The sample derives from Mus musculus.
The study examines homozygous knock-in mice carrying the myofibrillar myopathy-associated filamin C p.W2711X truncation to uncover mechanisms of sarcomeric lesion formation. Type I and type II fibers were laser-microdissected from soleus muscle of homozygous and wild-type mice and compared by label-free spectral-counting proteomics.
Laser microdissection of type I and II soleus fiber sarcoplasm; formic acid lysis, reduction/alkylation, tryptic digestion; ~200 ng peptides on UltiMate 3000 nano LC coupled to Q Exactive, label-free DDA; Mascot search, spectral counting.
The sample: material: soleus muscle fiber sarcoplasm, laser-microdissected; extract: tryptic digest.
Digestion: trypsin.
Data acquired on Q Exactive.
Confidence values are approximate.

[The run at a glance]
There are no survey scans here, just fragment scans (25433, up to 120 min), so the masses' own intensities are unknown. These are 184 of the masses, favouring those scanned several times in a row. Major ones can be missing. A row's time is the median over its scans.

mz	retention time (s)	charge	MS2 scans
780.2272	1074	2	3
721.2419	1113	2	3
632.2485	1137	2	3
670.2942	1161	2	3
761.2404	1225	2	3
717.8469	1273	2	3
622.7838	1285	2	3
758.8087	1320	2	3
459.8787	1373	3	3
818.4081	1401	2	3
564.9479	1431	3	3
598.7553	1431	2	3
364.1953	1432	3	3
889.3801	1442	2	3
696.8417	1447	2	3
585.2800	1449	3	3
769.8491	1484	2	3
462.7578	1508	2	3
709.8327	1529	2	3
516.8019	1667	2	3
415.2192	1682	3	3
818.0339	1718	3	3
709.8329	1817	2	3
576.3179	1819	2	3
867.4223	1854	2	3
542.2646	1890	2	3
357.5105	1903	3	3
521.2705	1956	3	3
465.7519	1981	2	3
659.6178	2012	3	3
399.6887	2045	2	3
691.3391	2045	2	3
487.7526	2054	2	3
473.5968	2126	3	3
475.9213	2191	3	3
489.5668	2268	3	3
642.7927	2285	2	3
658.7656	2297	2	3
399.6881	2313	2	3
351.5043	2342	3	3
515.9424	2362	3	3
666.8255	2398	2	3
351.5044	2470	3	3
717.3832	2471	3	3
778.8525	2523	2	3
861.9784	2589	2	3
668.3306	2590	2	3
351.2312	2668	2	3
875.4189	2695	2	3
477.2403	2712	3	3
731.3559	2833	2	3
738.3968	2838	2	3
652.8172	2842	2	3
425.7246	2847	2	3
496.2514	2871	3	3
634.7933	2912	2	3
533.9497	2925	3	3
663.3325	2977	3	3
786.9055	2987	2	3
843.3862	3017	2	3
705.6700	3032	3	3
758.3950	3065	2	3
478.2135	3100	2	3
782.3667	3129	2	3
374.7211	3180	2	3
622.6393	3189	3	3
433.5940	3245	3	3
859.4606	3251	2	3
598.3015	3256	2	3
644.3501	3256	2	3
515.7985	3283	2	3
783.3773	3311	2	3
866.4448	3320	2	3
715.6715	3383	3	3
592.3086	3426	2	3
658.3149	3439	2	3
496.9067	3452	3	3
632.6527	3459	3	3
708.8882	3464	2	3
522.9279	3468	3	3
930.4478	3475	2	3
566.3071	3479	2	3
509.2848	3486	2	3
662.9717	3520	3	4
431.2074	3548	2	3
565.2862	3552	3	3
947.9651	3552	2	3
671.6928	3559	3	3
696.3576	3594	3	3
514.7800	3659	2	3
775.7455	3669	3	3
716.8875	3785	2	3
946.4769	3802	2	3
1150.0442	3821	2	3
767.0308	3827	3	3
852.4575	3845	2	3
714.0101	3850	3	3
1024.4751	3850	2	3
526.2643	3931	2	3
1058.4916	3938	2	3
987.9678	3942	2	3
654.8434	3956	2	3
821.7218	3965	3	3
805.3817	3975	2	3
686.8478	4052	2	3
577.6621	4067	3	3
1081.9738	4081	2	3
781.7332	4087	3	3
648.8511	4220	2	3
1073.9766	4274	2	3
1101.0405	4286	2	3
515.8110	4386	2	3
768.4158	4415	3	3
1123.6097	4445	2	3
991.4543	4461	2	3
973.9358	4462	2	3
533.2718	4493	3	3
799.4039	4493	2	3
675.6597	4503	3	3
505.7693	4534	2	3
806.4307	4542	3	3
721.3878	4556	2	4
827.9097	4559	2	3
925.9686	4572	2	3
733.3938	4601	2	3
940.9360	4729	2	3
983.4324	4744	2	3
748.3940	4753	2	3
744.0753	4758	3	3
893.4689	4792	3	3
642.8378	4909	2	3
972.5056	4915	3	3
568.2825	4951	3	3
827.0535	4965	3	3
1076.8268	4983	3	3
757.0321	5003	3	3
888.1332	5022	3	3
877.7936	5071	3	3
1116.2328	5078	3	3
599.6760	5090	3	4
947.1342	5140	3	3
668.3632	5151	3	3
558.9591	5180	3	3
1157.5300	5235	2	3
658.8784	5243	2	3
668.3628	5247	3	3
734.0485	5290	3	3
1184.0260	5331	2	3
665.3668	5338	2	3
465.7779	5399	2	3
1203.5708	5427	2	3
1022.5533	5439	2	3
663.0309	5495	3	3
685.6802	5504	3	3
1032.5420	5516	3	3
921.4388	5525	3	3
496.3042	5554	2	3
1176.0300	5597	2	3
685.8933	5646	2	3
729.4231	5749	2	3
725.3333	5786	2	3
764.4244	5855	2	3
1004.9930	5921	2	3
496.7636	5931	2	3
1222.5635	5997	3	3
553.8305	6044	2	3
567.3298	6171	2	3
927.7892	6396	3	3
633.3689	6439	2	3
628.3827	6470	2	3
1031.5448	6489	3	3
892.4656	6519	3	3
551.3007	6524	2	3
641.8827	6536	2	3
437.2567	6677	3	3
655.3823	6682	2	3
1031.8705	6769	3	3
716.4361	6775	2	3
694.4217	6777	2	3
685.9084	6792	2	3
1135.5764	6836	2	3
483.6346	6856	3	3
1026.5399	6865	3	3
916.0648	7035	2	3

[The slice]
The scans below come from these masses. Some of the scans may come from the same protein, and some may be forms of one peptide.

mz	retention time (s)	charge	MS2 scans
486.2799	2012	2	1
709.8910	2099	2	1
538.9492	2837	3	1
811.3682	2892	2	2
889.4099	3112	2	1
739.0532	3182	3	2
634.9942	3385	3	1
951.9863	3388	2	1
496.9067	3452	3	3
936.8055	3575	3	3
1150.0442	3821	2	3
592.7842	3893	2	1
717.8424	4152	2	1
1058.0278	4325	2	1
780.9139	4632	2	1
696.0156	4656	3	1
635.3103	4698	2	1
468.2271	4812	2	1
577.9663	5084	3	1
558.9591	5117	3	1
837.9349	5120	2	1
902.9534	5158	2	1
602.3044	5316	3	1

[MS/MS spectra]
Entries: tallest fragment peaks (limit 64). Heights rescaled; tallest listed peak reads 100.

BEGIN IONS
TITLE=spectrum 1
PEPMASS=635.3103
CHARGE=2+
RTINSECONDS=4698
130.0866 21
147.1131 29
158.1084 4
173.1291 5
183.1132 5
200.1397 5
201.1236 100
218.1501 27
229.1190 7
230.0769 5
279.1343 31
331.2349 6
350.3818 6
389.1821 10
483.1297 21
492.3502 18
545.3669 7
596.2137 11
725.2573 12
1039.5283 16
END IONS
Sequence: DIDDLELTLAK + an aluminium ion in place of three protons (+23.958 Da) (site open) 90%
From: Myosin-7 (Myh7, Q91Z83) (or a close relative)
Annotation: {"130.0866": "y1-NH3+", "147.1131": "y1+", "200.1397": "y2-H2O+", "201.1236": "a2+", "218.1501": "y2+", "229.1190": "b2+", "331.2349": "y3+", "483.1297": "b4+", "545.3669": "y5+", "596.2137": "b5+", "725.2573": "b6+"}

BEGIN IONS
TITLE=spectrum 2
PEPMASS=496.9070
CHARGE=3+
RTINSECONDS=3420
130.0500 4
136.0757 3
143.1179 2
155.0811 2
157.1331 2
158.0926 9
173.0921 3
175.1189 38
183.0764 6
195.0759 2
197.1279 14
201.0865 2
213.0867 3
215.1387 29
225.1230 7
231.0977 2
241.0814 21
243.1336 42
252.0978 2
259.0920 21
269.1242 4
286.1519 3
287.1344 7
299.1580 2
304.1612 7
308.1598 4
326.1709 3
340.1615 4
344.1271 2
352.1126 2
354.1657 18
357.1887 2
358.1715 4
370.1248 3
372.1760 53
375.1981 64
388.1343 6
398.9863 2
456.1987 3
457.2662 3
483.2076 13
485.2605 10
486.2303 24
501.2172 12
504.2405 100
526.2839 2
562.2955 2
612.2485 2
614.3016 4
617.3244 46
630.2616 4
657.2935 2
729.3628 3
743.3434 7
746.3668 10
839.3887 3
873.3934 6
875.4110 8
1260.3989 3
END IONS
Sequence: IEELEEEIEAER 50%; alternatively IEELEEELEAER 50%
I/L variants: identical fragment masses.
From: Myosin-7 (Myh7, Q91Z83) (or a close relative)
Annotation (top candidate): {"158.0926": "y1-NH3+", "173.0921": "internal-EA-CO", "175.1189": "y1+", "183.0764": "internal-EA-H2O", "201.0865": "internal-EA", "215.1387": "a2+", "225.1230": "b2-H2O+", "231.0977": "internal-EE-CO", "241.0814": "internal-EE-H2O", "243.1336": "b2+", "259.0920": "internal-EE", "286.1519": "y2-H2O+", "287.1344": "y2-NH3+", "304.1612": "y2+", "354.1657": "b3-H2O+", "357.1887": "y3-H2O+", "358.1715": "y3-NH3+", "370.1248": "internal-EEE-H2O", "372.1760": "b3+", "375.1981": "y3+", "388.1343": "internal-EEE", "457.2662": "a4+", "485.2605": "b4+", "486.2303": "y4-H2O+", "501.2172": "internal-EELE", "504.2405": "y4+", "614.3016": "b5+", "617.3244": "y5+", "743.3434": "b6+", "746.3668": "y6+", "875.4110": "y7+"}

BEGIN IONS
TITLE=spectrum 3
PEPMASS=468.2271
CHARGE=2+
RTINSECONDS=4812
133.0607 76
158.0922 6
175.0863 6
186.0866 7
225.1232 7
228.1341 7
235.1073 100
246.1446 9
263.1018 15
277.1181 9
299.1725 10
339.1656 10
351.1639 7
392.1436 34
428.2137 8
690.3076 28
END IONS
Sequence: DFELNALN 98%
From: Myosin-7 (Myh7, Q91Z83)
Annotation: {"133.0607": "y1+", "158.0922": "internal-NA-CO", "186.0866": "internal-NA", "228.1341": "y2-H2O+", "235.1073": "a2+", "246.1446": "y2+", "263.1018": "b2+", "277.1181": "internal-FE", "299.1725": "y3-H2O+", "392.1436": "b3+", "428.2137": "internal-ELNA", "690.3076": "b6+"}

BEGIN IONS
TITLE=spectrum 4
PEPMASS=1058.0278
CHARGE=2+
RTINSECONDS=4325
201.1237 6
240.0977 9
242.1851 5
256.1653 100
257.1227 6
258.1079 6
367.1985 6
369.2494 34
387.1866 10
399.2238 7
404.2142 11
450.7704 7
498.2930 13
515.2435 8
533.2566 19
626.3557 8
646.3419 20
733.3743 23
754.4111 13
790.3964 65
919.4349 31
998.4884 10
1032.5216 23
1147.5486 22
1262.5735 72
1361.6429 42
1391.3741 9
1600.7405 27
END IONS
Sequence: VK(fo)LEQQVDDLEGSLEQEK 85%; alternatively something unlisted 15%
From: Myosin-7 (Myh7, Q91Z83) (or a close relative)
Annotation: {"201.1237": "internal-SL", "240.0977": "internal-EQ-H2O", "256.1653": "b2+", "257.1227": "internal-QQ", "258.1079": "internal-EQ", "369.2494": "b3+", "387.1866": "y3-NH3+", "399.2238": "internal-K(fo)LE", "404.2142": "y3+", "498.2930": "b4+", "515.2435": "y4-H2O+", "533.2566": "y4+", "626.3557": "b5+", "646.3419": "y5+", "733.3743": "y6+", "754.4111": "b6+", "790.3964": "y7+", "919.4349": "y8+", "1032.5216": "y9+", "1147.5486": "y10+", "1262.5735": "y11+", "1361.6429": "y12+", "1600.7405": "y14-NH3+"}

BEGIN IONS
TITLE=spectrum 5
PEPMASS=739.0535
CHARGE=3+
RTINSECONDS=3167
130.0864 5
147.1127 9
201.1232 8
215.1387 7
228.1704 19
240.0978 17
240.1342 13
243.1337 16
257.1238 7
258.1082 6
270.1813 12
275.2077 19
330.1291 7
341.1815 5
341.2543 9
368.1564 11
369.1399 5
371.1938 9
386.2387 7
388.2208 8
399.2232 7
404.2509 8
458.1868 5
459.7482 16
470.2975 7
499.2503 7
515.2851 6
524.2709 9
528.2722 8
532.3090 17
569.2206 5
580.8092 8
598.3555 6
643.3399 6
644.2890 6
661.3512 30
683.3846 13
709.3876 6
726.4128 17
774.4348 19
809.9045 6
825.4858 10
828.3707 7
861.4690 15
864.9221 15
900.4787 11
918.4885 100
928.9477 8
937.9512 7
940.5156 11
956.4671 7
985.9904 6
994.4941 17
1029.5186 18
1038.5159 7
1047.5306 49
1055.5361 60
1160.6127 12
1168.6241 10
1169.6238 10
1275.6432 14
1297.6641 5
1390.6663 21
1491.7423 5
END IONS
Sequence: VKLEQQVDDLEGSLEQEKK 99%
From: Myosin-7 (Myh7, Q91Z83) (or a close relative)
Annotation: {"130.0864": "y1-NH3+", "147.1127": "y1+", "201.1232": "internal-SL", "215.1387": "internal-LE-CO", "228.1704": "b2+", "240.0978": "internal-EQ-H2O", "243.1337": "internal-LE", "257.1238": "internal-QQ", "258.1082": "internal-EQ", "275.2077": "y2+", "330.1291": "internal-VDD", "341.2543": "b3+", "371.1938": "internal-LEQ", "386.2387": "y3-H2O+", "404.2509": "y3+", "458.1868": "internal-QVDD", "459.7482": "y8++", "470.2975": "b4+", "499.2503": "internal-LEQQ", "515.2851": "y4-NH3+", "524.2709": "y9++", "528.2722": "b9++", "532.3090": "y4+", "580.8092": "y10++", "598.3555": "b5+", "643.3399": "y5-H2O+", "661.3512": "y5+", "709.3876": "b6-NH3+", "726.4128": "b6+", "774.4348": "y6+", "825.4858": "b7+", "861.4690": "y7+", "864.9221": "y15-NH3++", "900.4787": "y8-H2O+", "918.4885": "y8+", "928.9477": "y16-H2O++", "937.9512": "y16++", "940.5156": "b8+", "994.4941": "y17++", "1029.5186": "y9-H2O+", "1038.5159": "b9-NH3+", "1047.5306": "y9+", "1055.5361": "b9+", "1160.6127": "y10+", "1168.6241": "b10+", "1169.6238": "b10+ 13C", "1275.6432": "y11+", "1297.6641": "b11+", "1390.6663": "y12+"}

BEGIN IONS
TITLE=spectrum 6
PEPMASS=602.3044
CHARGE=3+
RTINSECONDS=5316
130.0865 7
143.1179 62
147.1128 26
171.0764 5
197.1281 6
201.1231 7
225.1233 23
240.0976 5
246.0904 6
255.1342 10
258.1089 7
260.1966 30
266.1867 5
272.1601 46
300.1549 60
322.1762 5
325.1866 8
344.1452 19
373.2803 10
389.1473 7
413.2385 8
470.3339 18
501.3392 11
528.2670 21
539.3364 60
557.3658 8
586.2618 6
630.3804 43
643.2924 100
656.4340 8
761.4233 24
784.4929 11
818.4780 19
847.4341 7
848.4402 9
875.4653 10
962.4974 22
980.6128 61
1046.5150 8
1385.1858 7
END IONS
Sequence: (cam)-LELDDVTSNMEQIIK 75%; alternatively something unlisted 25%
From: Myosin-7 (Myh7, Q91Z83) (or a close relative), if the peptide is right
Annotation: {"130.0865": "y1-NH3+", "143.1179": "a1+", "147.1128": "y1+", "201.1231": "internal-VT", "240.0976": "internal-EQ-H2O", "246.0904": "internal-NM", "258.1089": "internal-EQ", "260.1966": "y2+", "272.1601": "a2+", "300.1549": "b2+", "344.1452": "internal-LDD", "373.2803": "y3+", "389.1473": "internal-MEQ", "413.2385": "b3+", "501.3392": "y4+", "528.2670": "b4+", "630.3804": "y5+", "643.2924": "b5+", "761.4233": "y6+", "875.4653": "y7+", "962.4974": "y8+", "1046.5150": "y9-NH3+"}

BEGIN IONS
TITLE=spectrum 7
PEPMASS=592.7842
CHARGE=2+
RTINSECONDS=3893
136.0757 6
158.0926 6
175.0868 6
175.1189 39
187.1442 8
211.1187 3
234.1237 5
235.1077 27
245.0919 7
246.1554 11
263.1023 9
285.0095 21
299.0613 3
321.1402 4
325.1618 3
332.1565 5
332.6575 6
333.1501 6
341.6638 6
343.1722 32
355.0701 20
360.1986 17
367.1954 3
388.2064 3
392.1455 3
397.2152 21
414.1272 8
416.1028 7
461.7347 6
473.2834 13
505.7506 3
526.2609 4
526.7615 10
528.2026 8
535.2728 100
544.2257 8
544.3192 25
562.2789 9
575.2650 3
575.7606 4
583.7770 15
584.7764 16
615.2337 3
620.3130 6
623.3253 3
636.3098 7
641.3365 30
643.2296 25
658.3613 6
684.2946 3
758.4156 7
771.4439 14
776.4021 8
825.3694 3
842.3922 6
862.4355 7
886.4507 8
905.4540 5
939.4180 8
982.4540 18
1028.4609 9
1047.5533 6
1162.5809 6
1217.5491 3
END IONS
Sequence: none found

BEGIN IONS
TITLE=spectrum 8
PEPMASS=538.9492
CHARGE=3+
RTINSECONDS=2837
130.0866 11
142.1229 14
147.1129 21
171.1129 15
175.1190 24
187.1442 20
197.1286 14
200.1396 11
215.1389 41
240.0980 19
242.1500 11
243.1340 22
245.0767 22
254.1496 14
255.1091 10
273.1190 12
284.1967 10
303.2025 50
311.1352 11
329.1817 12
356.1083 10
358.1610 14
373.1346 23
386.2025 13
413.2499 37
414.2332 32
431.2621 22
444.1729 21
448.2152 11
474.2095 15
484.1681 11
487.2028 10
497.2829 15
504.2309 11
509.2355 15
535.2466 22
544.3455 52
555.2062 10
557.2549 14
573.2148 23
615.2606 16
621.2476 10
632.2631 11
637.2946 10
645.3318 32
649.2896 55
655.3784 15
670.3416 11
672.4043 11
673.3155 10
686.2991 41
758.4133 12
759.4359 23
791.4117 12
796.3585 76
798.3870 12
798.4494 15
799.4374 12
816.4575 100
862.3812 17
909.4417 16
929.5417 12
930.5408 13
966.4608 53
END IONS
Sequence: IEDEQALGSQLQK(fo)K 90%
From: Myosin-7 (Myh7, Q91Z83)
Annotation: {"130.0866": "y1-NH3+", "147.1129": "y1+", "215.1389": "a2+", "242.1500": "internal-ALG", "243.1340": "b2+", "255.1091": "internal-GSQ-H2O", "273.1190": "internal-GSQ", "303.2025": "y2+", "329.1817": "internal-SQL", "358.1610": "b3+", "373.1346": "internal-DEQ", "386.2025": "internal-LGSQ", "413.2499": "y3-H2O+", "414.2332": "y3-NH3+", "431.2621": "y3+", "444.1729": "internal-DEQA", "487.2028": "b4+", "544.3455": "y4+", "615.2606": "b5+", "655.3784": "y5-NH3+", "672.4043": "y5+", "686.2991": "b6+", "759.4359": "y6+", "798.4494": "y7-H2O+", "799.4374": "y7-NH3+", "816.4575": "y7+", "929.5417": "y8+", "930.5408": "y8+ 13C"}

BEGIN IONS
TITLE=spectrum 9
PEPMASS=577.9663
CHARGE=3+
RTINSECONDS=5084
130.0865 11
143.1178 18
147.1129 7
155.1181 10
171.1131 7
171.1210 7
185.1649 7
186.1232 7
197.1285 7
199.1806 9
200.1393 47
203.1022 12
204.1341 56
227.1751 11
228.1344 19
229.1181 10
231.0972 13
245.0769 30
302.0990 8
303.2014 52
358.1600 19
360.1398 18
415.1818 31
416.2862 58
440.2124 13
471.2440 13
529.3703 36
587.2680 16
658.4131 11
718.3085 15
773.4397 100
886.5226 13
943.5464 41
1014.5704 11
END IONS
Sequence: not identified

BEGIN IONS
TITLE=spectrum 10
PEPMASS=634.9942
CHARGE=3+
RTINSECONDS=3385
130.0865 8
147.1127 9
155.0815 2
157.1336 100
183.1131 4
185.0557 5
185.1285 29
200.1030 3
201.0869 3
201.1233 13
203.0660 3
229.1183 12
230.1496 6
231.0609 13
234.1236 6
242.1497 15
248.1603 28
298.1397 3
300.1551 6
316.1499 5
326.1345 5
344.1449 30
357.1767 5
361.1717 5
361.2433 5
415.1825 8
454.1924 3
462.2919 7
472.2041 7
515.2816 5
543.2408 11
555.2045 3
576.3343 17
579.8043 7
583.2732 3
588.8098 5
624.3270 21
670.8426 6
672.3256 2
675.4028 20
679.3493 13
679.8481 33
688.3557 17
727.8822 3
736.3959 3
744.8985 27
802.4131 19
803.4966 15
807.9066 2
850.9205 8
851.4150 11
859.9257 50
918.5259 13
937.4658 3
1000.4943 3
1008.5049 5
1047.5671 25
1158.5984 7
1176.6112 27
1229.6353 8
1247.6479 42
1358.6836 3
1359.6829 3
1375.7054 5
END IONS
Sequence: ALDDLQAEEDKVNTLTK 99%
From: Myosin-7 (Myh7, Q91Z83) (or a close relative)
Annotation: {"130.0865": "y1-NH3+", "147.1127": "y1+", "157.1336": "a2+", "185.1285": "b2+", "200.1030": "internal-QA", "201.0869": "internal-AE", "201.1233": "internal-LD-CO", "203.0660": "internal-DD-CO", "229.1183": "internal-LD", "230.1496": "y2-H2O+", "231.0609": "internal-DD", "242.1497": "internal-LQ", "248.1603": "y2+", "300.1551": "b3+", "344.1449": "internal-LDD", "357.1767": "internal-DLQ", "361.2433": "y3+", "415.1825": "b4+", "462.2919": "y4+", "472.2041": "internal-DDLQ", "515.2816": "y9-H2O++", "576.3343": "y5+", "579.8043": "y10-H2O++", "588.8098": "y10++", "624.3270": "y11++", "675.4028": "y6+", "679.3493": "y12-H2O++", "679.8481": "y12-NH3++", "688.3557": "y12++", "744.8985": "y13++", "802.4131": "y14++", "803.4966": "y7+", "850.9205": "y15-H2O++", "851.4150": "y15-NH3++", "859.9257": "y15++", "918.5259": "y8+", "1047.5671": "y9+", "1158.5984": "y10-H2O+", "1176.6112": "y10+", "1229.6353": "y11-H2O+", "1247.6479": "y11+", "1358.6836": "y12-NH3+", "1359.6829": "y12-NH3+ 13C", "1375.7054": "y12+"}

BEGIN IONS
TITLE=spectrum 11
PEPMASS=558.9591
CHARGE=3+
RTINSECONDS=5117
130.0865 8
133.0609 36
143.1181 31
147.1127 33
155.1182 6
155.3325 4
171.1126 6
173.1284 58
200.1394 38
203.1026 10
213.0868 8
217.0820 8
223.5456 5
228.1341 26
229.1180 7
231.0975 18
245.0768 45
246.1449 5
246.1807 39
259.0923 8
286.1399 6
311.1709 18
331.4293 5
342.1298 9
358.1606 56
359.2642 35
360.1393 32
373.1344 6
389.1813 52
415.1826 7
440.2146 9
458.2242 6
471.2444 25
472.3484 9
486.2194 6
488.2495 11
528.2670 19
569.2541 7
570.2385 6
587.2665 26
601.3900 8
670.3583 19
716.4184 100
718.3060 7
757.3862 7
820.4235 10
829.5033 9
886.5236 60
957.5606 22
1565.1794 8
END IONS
Sequence: NLTEEMAGLDEIIVK 99%
From: Myosin-7 (Myh7, Q91Z83)
Annotation: {"130.0865": "y1-NH3+", "143.1181": "internal-GL-CO", "147.1127": "y1+", "171.1126": "internal-GL", "200.1394": "a2+", "203.1026": "internal-TE-CO", "213.0868": "internal-TE-H2O", "217.0820": "internal-DE-CO", "228.1341": "b2+", "229.1180": "internal-LD", "231.0975": "internal-TE", "245.0768": "internal-DE", "246.1807": "y2+", "259.0923": "internal-EE", "286.1399": "internal-GLD", "311.1709": "b3-H2O+", "342.1298": "internal-TEE-H2O", "358.1606": "internal-LDE", "359.2642": "y3+", "360.1393": "internal-TEE", "415.1826": "internal-GLDE", "440.2146": "b4-H2O+", "458.2242": "b4+", "471.2444": "internal-LDEI", "472.3484": "y4+", "569.2541": "b5-H2O+", "570.2385": "b5-NH3+", "587.2665": "b5+", "601.3900": "y5+", "716.4184": "y6+", "718.3060": "b6+", "829.5033": "y7+", "886.5236": "y8+", "957.5606": "y9+"}

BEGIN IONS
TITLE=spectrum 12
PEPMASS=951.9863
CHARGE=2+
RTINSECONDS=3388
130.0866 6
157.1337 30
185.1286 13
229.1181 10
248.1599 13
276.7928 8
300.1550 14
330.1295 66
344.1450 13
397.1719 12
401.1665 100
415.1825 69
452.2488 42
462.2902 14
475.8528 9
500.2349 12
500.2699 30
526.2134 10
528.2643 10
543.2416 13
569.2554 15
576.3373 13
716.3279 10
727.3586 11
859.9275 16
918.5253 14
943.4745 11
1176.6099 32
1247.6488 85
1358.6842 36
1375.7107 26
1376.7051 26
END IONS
Same neutral mass as scan 10, in a different charge state and at about the same time. Recurring here: scan 10's y2+, y4+, y5+, y8+, y10+, y11+, y12+ and y15++.
Sequence: ALDDLQAEEDKVNTLTK 99%
From: Myosin-7 (Myh7, Q91Z83) (or a close relative)
Annotation: {"130.0866": "y1-NH3+", "157.1337": "a2+", "185.1286": "b2+", "229.1181": "internal-LD", "248.1599": "y2+", "300.1550": "b3+", "330.1295": "internal-AEE", "344.1450": "internal-LDD", "397.1719": "b4-H2O+", "415.1825": "b4+", "462.2902": "y4+", "500.2699": "a5+", "528.2643": "b5+", "576.3373": "y5+", "727.3586": "b7+", "859.9275": "y15++", "918.5253": "y8+", "943.4745": "prec-NH3++", "1176.6099": "y10+", "1247.6488": "y11+", "1358.6842": "y12-NH3+", "1375.7107": "y12+", "1376.7051": "y12+ 13C"}

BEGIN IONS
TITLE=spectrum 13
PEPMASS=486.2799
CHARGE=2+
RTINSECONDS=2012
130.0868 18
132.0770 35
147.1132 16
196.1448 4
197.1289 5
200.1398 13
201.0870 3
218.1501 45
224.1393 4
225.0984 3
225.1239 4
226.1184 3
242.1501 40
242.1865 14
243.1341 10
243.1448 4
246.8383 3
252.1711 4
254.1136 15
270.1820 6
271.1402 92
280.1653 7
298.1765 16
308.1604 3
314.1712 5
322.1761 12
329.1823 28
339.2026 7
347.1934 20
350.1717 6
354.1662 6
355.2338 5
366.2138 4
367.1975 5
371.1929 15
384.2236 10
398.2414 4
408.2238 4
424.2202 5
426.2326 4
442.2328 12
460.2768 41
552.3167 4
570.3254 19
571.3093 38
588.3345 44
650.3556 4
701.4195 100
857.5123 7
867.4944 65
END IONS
Sequence: NK(fo)IQLEAK 90%
From: Myosin-7 (Myh7, Q91Z83) (or a close relative)
Annotation: {"130.0868": "y1-NH3+", "147.1132": "y1+", "200.1398": "y2-H2O+", "201.0870": "internal-EA", "218.1501": "y2+", "225.1239": "internal-LE-H2O", "242.1501": "internal-IQ", "242.1865": "internal-K(fo)I-CO", "243.1341": "internal-LE", "243.1448": "a2+", "254.1136": "b2-NH3+", "270.1820": "internal-K(fo)I", "271.1402": "b2+", "314.1712": "internal-LEA", "329.1823": "y3-H2O+", "347.1934": "y3+", "355.2338": "internal-IQL", "366.2138": "b3-H2O+", "367.1975": "b3-NH3+", "371.1929": "internal-QLE", "384.2236": "b3+", "398.2414": "internal-K(fo)IQ", "442.2328": "internal-QLEA", "460.2768": "y4+", "570.3254": "y5-H2O+", "571.3093": "y5-NH3+", "588.3345": "y5+", "701.4195": "y6+", "857.5123": "y7+"}

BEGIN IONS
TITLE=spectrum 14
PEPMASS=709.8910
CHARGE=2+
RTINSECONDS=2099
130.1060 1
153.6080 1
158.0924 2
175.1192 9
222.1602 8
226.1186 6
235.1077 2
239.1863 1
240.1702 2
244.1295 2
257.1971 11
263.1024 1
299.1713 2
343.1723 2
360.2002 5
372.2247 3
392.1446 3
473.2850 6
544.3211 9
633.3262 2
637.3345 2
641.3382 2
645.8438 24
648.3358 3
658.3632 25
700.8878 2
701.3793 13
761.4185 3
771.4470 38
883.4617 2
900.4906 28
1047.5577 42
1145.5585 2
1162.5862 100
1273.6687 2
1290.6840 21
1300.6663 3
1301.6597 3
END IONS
Sequence: KKDFELNALNAR 99%
From: Myosin-7 (Myh7, Q91Z83)
Annotation: {"158.0924": "y1-NH3+", "175.1192": "y1+", "235.1077": "internal-DF-CO", "239.1863": "b2-H2O+", "240.1702": "b2-NH3+", "244.1295": "internal-KD", "257.1971": "b2+", "263.1024": "internal-DF", "299.1713": "internal-LNA", "343.1723": "y3-NH3+", "360.2002": "y3+", "372.2247": "b3+", "392.1446": "internal-DFE", "473.2850": "y4+", "544.3211": "y5+", "637.3345": "y11-NH3++", "641.3382": "y6-NH3+", "645.8438": "y11++", "648.3358": "b5+", "658.3632": "y6+", "700.8878": "prec-H2O++", "701.3793": "prec-NH3++", "761.4185": "b6+", "771.4470": "y7+", "883.4617": "y8-NH3+", "900.4906": "y8+", "1047.5577": "y9+", "1145.5585": "y10-NH3+", "1162.5862": "y10+", "1290.6840": "y11+"}

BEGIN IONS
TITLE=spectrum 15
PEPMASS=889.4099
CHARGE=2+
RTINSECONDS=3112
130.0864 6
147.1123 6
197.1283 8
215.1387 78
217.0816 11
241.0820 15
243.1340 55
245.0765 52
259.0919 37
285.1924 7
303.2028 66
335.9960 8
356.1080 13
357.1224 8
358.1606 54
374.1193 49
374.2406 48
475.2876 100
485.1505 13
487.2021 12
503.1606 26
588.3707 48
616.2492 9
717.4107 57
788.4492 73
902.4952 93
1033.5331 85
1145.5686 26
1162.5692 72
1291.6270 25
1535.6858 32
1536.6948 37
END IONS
Sequence: LEDEEEMNAELTAK(fo)K 90%
From: Myosin-7 (Myh7, Q91Z83) (or a close relative)
Annotation: {"130.0864": "y1-NH3+", "147.1123": "y1+", "215.1387": "a2+", "217.0816": "internal-ED-CO", "241.0820": "internal-EE-H2O", "243.1340": "b2+", "245.0765": "internal-ED", "259.0919": "internal-EE", "285.1924": "y2-H2O+", "303.2028": "y2+", "356.1080": "internal-EDE-H2O", "358.1606": "b3+", "374.1193": "internal-EDE", "374.2406": "y3+", "475.2876": "y4+", "487.2021": "b4+", "503.1606": "internal-EDEE", "588.3707": "y5+", "616.2492": "b5+", "717.4107": "y6+", "788.4492": "y7+", "902.4952": "y8+", "1033.5331": "y9+", "1162.5692": "y10+", "1291.6270": "y11+", "1535.6858": "y13+", "1536.6948": "y13+ 13C"}

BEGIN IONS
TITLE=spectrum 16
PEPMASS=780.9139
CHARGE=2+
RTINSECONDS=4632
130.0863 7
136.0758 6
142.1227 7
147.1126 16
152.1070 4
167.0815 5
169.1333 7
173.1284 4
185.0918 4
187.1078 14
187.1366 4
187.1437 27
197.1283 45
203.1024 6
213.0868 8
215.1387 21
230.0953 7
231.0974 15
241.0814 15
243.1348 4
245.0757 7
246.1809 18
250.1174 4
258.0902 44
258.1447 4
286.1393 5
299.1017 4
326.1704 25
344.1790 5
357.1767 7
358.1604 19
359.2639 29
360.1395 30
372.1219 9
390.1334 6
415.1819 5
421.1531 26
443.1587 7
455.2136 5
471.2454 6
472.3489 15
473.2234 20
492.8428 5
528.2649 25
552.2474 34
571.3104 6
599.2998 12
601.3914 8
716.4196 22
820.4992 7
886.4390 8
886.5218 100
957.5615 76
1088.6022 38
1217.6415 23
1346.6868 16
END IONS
Against scan 11, the neutral mass is about 114.04 Da lighter. The peaks in common include that scan's y1+, y2+, y3+, y4+, y5+, y6+, y8+ and y9+. Moved by the same mass: scan 11's b4+ to 344.1790 (b3+ here), b5+ to 473.2234 (b4+ here).
Sequence: LTEEMAGLDEIIVK 99%
From: Myosin-7 (Myh7, Q91Z83)
Annotation: {"130.0863": "y1-NH3+", "147.1126": "y1+", "187.1437": "a2+", "197.1283": "b2-H2O+", "203.1024": "internal-TE-CO", "213.0868": "internal-TE-H2O", "215.1387": "b2+", "231.0974": "internal-TE", "243.1348": "internal-EI", "245.0757": "internal-DE", "246.1809": "y2+", "286.1393": "internal-GLD", "326.1704": "b3-H2O+", "344.1790": "b3+", "357.1767": "internal-AGLD", "358.1604": "internal-LDE", "359.2639": "y3+", "360.1395": "internal-TEE", "372.1219": "internal-EEM-H2O", "390.1334": "internal-EEM", "415.1819": "internal-GLDE", "455.2136": "b4-H2O+", "471.2454": "internal-LDEI", "472.3489": "y4+", "473.2234": "b4+", "601.3914": "y5+", "716.4196": "y6+", "886.5218": "y8+", "957.5615": "y9+", "1088.6022": "y10+", "1217.6415": "y11+", "1346.6868": "y12+"}

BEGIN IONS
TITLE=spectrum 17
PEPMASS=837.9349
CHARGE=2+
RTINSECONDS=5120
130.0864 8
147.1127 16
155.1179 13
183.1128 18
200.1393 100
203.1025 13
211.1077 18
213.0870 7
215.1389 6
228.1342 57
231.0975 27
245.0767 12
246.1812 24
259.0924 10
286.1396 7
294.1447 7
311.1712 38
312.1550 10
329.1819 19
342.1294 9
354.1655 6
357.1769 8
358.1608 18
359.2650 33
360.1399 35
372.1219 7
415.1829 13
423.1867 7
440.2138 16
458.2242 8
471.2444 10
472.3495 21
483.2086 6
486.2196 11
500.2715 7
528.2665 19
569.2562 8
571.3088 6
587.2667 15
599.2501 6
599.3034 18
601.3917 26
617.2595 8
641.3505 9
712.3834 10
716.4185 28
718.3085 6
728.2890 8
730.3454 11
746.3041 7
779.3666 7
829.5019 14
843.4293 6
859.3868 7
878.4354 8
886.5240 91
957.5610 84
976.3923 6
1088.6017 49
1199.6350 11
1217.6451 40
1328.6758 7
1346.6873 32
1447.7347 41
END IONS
The same neutral mass as scan 11, in a different charge state and at about the same time. The peaks in common include scan 11's y2+, y3+, y4+, y5+, y6+, y7+, y8+ and y9+.
Sequence: NLTEEMAGLDEIIVK 99%
From: Myosin-7 (Myh7, Q91Z83)
Annotation: {"130.0864": "y1-NH3+", "147.1127": "y1+", "200.1393": "a2+", "203.1025": "internal-TE-CO", "211.1077": "b2-NH3+", "213.0870": "internal-TE-H2O", "215.1389": "internal-LT", "228.1342": "b2+", "231.0975": "internal-TE", "245.0767": "internal-DE", "246.1812": "y2+", "259.0924": "internal-EE", "286.1396": "internal-GLD", "311.1712": "b3-H2O+", "312.1550": "b3-NH3+", "329.1819": "b3+", "342.1294": "internal-TEE-H2O", "357.1769": "internal-AGLD", "358.1608": "internal-LDE", "359.2650": "y3+", "360.1399": "internal-TEE", "415.1829": "internal-GLDE", "440.2138": "b4-H2O+", "458.2242": "b4+", "471.2444": "internal-LDEI", "472.3495": "y4+", "569.2562": "b5-H2O+", "587.2667": "b5+", "601.3917": "y5+", "716.4185": "y6+", "718.3085": "b6+", "829.5019": "y7+", "886.5240": "y8+", "957.5610": "y9+", "1088.6017": "y10+", "1199.6350": "y11-H2O+", "1217.6451": "y11+", "1328.6758": "y12-H2O+", "1346.6873": "y12+", "1447.7347": "y13+"}

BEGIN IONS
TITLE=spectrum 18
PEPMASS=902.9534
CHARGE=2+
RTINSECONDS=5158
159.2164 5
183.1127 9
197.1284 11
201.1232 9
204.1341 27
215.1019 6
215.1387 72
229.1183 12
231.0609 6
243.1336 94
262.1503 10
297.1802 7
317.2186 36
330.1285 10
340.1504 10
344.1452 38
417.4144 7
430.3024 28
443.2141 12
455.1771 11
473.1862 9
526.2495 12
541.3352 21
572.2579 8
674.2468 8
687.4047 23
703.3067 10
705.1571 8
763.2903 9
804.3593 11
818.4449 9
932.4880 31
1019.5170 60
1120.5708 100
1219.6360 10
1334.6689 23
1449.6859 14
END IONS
Sequence: unknown

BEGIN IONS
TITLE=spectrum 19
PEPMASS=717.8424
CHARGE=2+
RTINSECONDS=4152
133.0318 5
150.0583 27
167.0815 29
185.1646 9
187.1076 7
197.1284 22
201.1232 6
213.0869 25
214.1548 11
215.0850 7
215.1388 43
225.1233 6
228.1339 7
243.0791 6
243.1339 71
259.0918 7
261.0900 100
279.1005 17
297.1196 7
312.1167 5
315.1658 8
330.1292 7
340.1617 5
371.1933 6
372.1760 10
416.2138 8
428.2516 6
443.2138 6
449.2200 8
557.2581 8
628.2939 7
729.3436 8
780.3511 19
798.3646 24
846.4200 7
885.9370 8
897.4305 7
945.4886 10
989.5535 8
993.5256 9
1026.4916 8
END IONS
Sequence: LEEAGGATSVQIEM 99%
From: Myosin-7 (Myh7, Q91Z83) (or a close relative)
Annotation: {"150.0583": "y1+", "187.1076": "internal-SV", "215.1388": "a2+", "225.1233": "b2-H2O+", "228.1339": "internal-VQ", "243.1339": "b2+", "259.0918": "internal-EE", "261.0900": "y2-H2O+", "279.1005": "y2+", "312.1167": "internal-EEA-H2O", "315.1658": "internal-SVQ", "330.1292": "internal-EEA", "371.1933": "internal-QIE", "372.1760": "b3+", "416.2138": "internal-TSVQ", "428.2516": "internal-SVQI", "443.2138": "b4+", "557.2581": "b6+", "628.2939": "b7+", "729.3436": "b8+", "798.3646": "b9-H2O+", "897.4305": "b10-H2O+"}

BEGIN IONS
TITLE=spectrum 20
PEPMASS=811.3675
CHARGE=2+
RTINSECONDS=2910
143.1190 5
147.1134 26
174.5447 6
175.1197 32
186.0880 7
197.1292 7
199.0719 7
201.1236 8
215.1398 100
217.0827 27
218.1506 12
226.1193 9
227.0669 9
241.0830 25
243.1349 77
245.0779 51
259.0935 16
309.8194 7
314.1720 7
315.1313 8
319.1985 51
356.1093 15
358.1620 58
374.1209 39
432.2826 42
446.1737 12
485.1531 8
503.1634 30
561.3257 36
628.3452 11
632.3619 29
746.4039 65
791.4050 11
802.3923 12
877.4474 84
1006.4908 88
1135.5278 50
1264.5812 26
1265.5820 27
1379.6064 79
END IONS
Relative to scan 15, this peptide measures about 156.08 Da lighter. The peaks in common include scan 15's b2+, b3+ and y1+. Moved by the same mass: that scan's y3+ to 218.1506 (y2+ here), y4+ to 319.1985 (y3+ here), y5+ to 432.2826 (y4+ here), y6+ to 561.3257 (y5+ here), y7+ to 632.3619 (y6+ here).
Sequence: LEDEEEMNAELTAK 99%
From: Myosin-7 (Myh7, Q91Z83) (or a close relative)
Annotation: {"147.1134": "y1+", "186.0880": "internal-NA", "201.1236": "y2-NH3+", "215.1398": "a2+", "217.0827": "internal-ED-CO", "218.1506": "y2+", "227.0669": "internal-ED-H2O", "241.0830": "internal-EE-H2O", "243.1349": "b2+", "245.0779": "internal-ED", "259.0935": "internal-EE", "314.1720": "internal-AEL", "315.1313": "internal-NAE", "319.1985": "y3+", "356.1093": "internal-EDE-H2O", "358.1620": "b3+", "374.1209": "internal-EDE", "432.2826": "y4+", "446.1737": "internal-EMNA", "503.1634": "internal-EDEE", "561.3257": "y5+", "632.3619": "y6+", "746.4039": "y7+", "877.4474": "y8+", "1006.4908": "y9+", "1135.5278": "y10+", "1264.5812": "y11+", "1265.5820": "y11+ 13C", "1379.6064": "y12+"}

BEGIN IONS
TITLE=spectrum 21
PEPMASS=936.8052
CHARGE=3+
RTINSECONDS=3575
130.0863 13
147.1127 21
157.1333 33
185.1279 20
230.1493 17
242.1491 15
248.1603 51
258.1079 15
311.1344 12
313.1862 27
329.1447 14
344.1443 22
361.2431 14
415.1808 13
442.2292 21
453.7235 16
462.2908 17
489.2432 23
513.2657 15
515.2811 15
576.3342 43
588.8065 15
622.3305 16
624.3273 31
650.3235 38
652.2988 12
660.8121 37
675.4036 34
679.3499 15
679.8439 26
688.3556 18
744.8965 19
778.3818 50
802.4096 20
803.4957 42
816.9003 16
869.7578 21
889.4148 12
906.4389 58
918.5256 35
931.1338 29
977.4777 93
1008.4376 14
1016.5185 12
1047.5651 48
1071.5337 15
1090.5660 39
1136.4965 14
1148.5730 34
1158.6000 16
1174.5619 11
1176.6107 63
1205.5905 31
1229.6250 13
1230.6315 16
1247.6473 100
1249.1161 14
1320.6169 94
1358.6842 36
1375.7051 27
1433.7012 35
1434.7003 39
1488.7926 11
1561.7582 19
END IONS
Relative to scan 10, the neutral mass is about 905.43 Da heavier. The peaks in common include scan 10's y10+, y10++, y11+, y11++, y12+, y12++, y13++ and y14++. Moved by the same mass: that scan's b3+ to 1205.5905 (b11+ here), b4+ to 1320.6169 (b12+ here).
Sequence: ALQEAHQQALDDLQAEEDKVNTLTK 99%
From: Myosin-7 (Myh7, Q91Z83) (or a close relative)
Annotation: {"130.0863": "y1-NH3+", "147.1127": "y1+", "157.1333": "a2+", "185.1279": "b2+", "230.1493": "y2-H2O+", "242.1491": "internal-LQ", "248.1603": "y2+", "258.1079": "internal-QE", "311.1344": "internal-QEA-H2O", "313.1862": "b3+", "329.1447": "internal-QEA", "344.1443": "internal-LDD", "361.2431": "y3+", "415.1808": "internal-ALDD", "442.2292": "b4+", "453.7235": "b8++", "462.2908": "y4+", "489.2432": "b9++", "513.2657": "b5+", "515.2811": "y9-H2O++", "576.3342": "y5+", "588.8065": "y10++", "622.3305": "a6+", "624.3273": "y11++", "650.3235": "b6+", "652.2988": "b12-NH3++", "660.8121": "b12++", "675.4036": "y6+", "679.3499": "y12-H2O++", "679.8439": "y12-NH3++", "688.3556": "y12++", "744.8965": "y13++", "778.3818": "b7+", "802.4096": "y14++", "803.4957": "y7+", "816.9003": "b15++", "889.4148": "b8-NH3+", "906.4389": "b8+", "918.5256": "y8+", "931.1338": "prec-NH3+++", "977.4777": "b9+", "1047.5651": "y9+", "1071.5337": "y19-NH3++", "1090.5660": "b10+", "1148.5730": "y20++", "1158.6000": "y10-H2O+", "1176.6107": "y10+", "1205.5905": "b11+", "1229.6250": "y11-H2O+", "1230.6315": "y11-H2O+ 13C", "1247.6473": "y11+", "1320.6169": "b12+", "1358.6842": "y12-NH3+", "1375.7051": "y12+", "1433.7012": "b13+", "1434.7003": "b13+ 13C", "1488.7926": "y13+", "1561.7582": "b14+"}

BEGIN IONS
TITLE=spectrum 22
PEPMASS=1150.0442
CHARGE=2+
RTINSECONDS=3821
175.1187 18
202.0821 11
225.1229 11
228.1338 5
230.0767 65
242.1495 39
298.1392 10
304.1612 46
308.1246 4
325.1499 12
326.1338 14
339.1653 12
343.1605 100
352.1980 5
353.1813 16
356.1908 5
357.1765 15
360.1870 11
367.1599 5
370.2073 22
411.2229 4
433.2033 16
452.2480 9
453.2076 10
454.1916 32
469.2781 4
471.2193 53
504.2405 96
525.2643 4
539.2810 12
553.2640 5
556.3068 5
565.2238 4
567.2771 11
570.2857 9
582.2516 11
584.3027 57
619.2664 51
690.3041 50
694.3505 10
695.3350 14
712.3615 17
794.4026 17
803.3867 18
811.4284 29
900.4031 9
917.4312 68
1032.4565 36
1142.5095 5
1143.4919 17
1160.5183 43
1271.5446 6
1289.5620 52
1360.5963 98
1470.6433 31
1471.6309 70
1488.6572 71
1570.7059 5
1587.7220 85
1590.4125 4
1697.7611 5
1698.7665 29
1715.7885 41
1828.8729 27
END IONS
Sequence: NDLQLQVQAEQDNLADAEER 99%
From: Myosin-7 (Myh7, Q91Z83)
Annotation: {"175.1187": "y1+", "202.0821": "a2+", "228.1338": "internal-QV", "230.0767": "b2+", "242.1495": "internal-LQ", "304.1612": "y2+", "325.1499": "b3-H2O+", "326.1338": "b3-NH3+", "343.1605": "b3+", "356.1908": "internal-QVQ", "357.1765": "internal-DLQ", "370.2073": "internal-QLQ", "433.2033": "y3+", "453.2076": "b4-H2O+", "454.1916": "b4-NH3+", "469.2781": "internal-QLQV", "471.2193": "b4+", "504.2405": "y4+", "556.3068": "a5+", "567.2771": "b5-NH3+", "584.3027": "b5+", "619.2664": "y5+", "690.3041": "y6+", "694.3505": "b6-H2O+", "695.3350": "b6-NH3+", "712.3615": "b6+", "794.4026": "b7-NH3+", "803.3867": "y7+", "811.4284": "b7+", "900.4031": "y8-NH3+", "917.4312": "y8+", "1032.4565": "y9+", "1142.5095": "y10-H2O+", "1143.4919": "y10-NH3+", "1160.5183": "y10+", "1271.5446": "y11-H2O+", "1289.5620": "y11+", "1360.5963": "y12+", "1470.6433": "y13-H2O+", "1471.6309": "y13-NH3+", "1488.6572": "y13+", "1570.7059": "y14-NH3+", "1587.7220": "y14+", "1697.7611": "y15-H2O+", "1698.7665": "y15-NH3+", "1715.7885": "y15+", "1828.8729": "y16+"}

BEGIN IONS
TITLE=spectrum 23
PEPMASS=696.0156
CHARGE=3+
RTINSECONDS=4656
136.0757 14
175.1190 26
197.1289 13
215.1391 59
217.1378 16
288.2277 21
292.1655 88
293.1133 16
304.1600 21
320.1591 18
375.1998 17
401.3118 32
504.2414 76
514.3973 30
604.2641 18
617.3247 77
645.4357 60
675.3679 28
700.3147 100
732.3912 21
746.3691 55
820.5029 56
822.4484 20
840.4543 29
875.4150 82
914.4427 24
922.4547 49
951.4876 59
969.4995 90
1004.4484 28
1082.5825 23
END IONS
Sequence: ELQARIEELEEEIEAER 50%; alternatively ELQARIEELEEELEAER 50%
I/L variants: identical fragment masses.
From: Myosin-7 (Myh7, Q91Z83) (or a close relative)
Annotation (top candidate): {"175.1190": "y1+", "215.1391": "a2+", "304.1600": "y2+", "375.1998": "y3+", "504.2414": "y4+", "617.3247": "y5+", "746.3691": "y6+", "822.4484": "b7-H2O+", "840.4543": "b7+", "875.4150": "y7+", "922.4547": "y15++", "951.4876": "b8-H2O+", "969.4995": "b8+", "1004.4484": "y8+", "1082.5825": "b9+"}

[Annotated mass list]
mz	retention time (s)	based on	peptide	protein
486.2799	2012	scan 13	NK(fo)IQLEAK	Myh7 (or a close relative)
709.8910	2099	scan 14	KKDFELNALNAR	Myh7
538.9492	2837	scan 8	IEDEQALGSQLQK(fo)K	Myh7
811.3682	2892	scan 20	LEDEEEMNAELTAK	Myh7 (or a close relative)
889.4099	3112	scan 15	LEDEEEMNAELTAK(fo)K	Myh7 (or a close relative)
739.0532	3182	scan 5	VKLEQQVDDLEGSLEQEKK	Myh7 (or a close relative)
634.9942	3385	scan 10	ALDDLQAEEDKVNTLTK	Myh7 (or a close relative)
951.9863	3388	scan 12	ALDDLQAEEDKVNTLTK	Myh7 (or a close relative)
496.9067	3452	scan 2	IEELEEEIEAER (I or L uncertain)	Myh7 (or a close relative)
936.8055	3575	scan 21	ALQEAHQQALDDLQAEEDKVNTLTK	Myh7 (or a close relative)
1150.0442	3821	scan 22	NDLQLQVQAEQDNLADAEER	Myh7
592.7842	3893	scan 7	no label	-
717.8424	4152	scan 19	LEEAGGATSVQIEM	Myh7 (or a close relative)
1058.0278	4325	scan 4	VK(fo)LEQQVDDLEGSLEQEK	Myh7 (or a close relative)
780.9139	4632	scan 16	LTEEMAGLDEIIVK	Myh7
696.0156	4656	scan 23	ELQARIEELEEEIEAER (I or L uncertain)	Myh7 (or a close relative)
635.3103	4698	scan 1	DIDDLELTLAK + an aluminium ion in place of three protons (+23.958 Da) (site open)	Myh7 (or a close relative)
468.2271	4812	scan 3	DFELNALN	Myh7
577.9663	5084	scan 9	no label	-
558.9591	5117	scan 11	NLTEEMAGLDEIIVK	Myh7
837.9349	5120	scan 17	NLTEEMAGLDEIIVK	Myh7
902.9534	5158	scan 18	no label	-
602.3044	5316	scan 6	(cam)-LELDDVTSNMEQIIK (uncertain)	Myh7 (or a close relative), if the peptide is right

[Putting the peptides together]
- Scans 1, 2, 3, 4, 5, 8, 10, 11, 12, 13, 14, 15, 16, 17, 19, 20, 21, 22 and 23: 17 peptides of Myosin-7 (Myh7, Q91Z83). These scans cover residues 885-904, 911-918, 926-940, 953-963, 977-991, 998-1022, 1025-1043, 1082-1107, 1110-1126 and 1150-1163 of its 1935 residues. 11 of the peptides could also come from a close relative. Scan 6 may belong here too.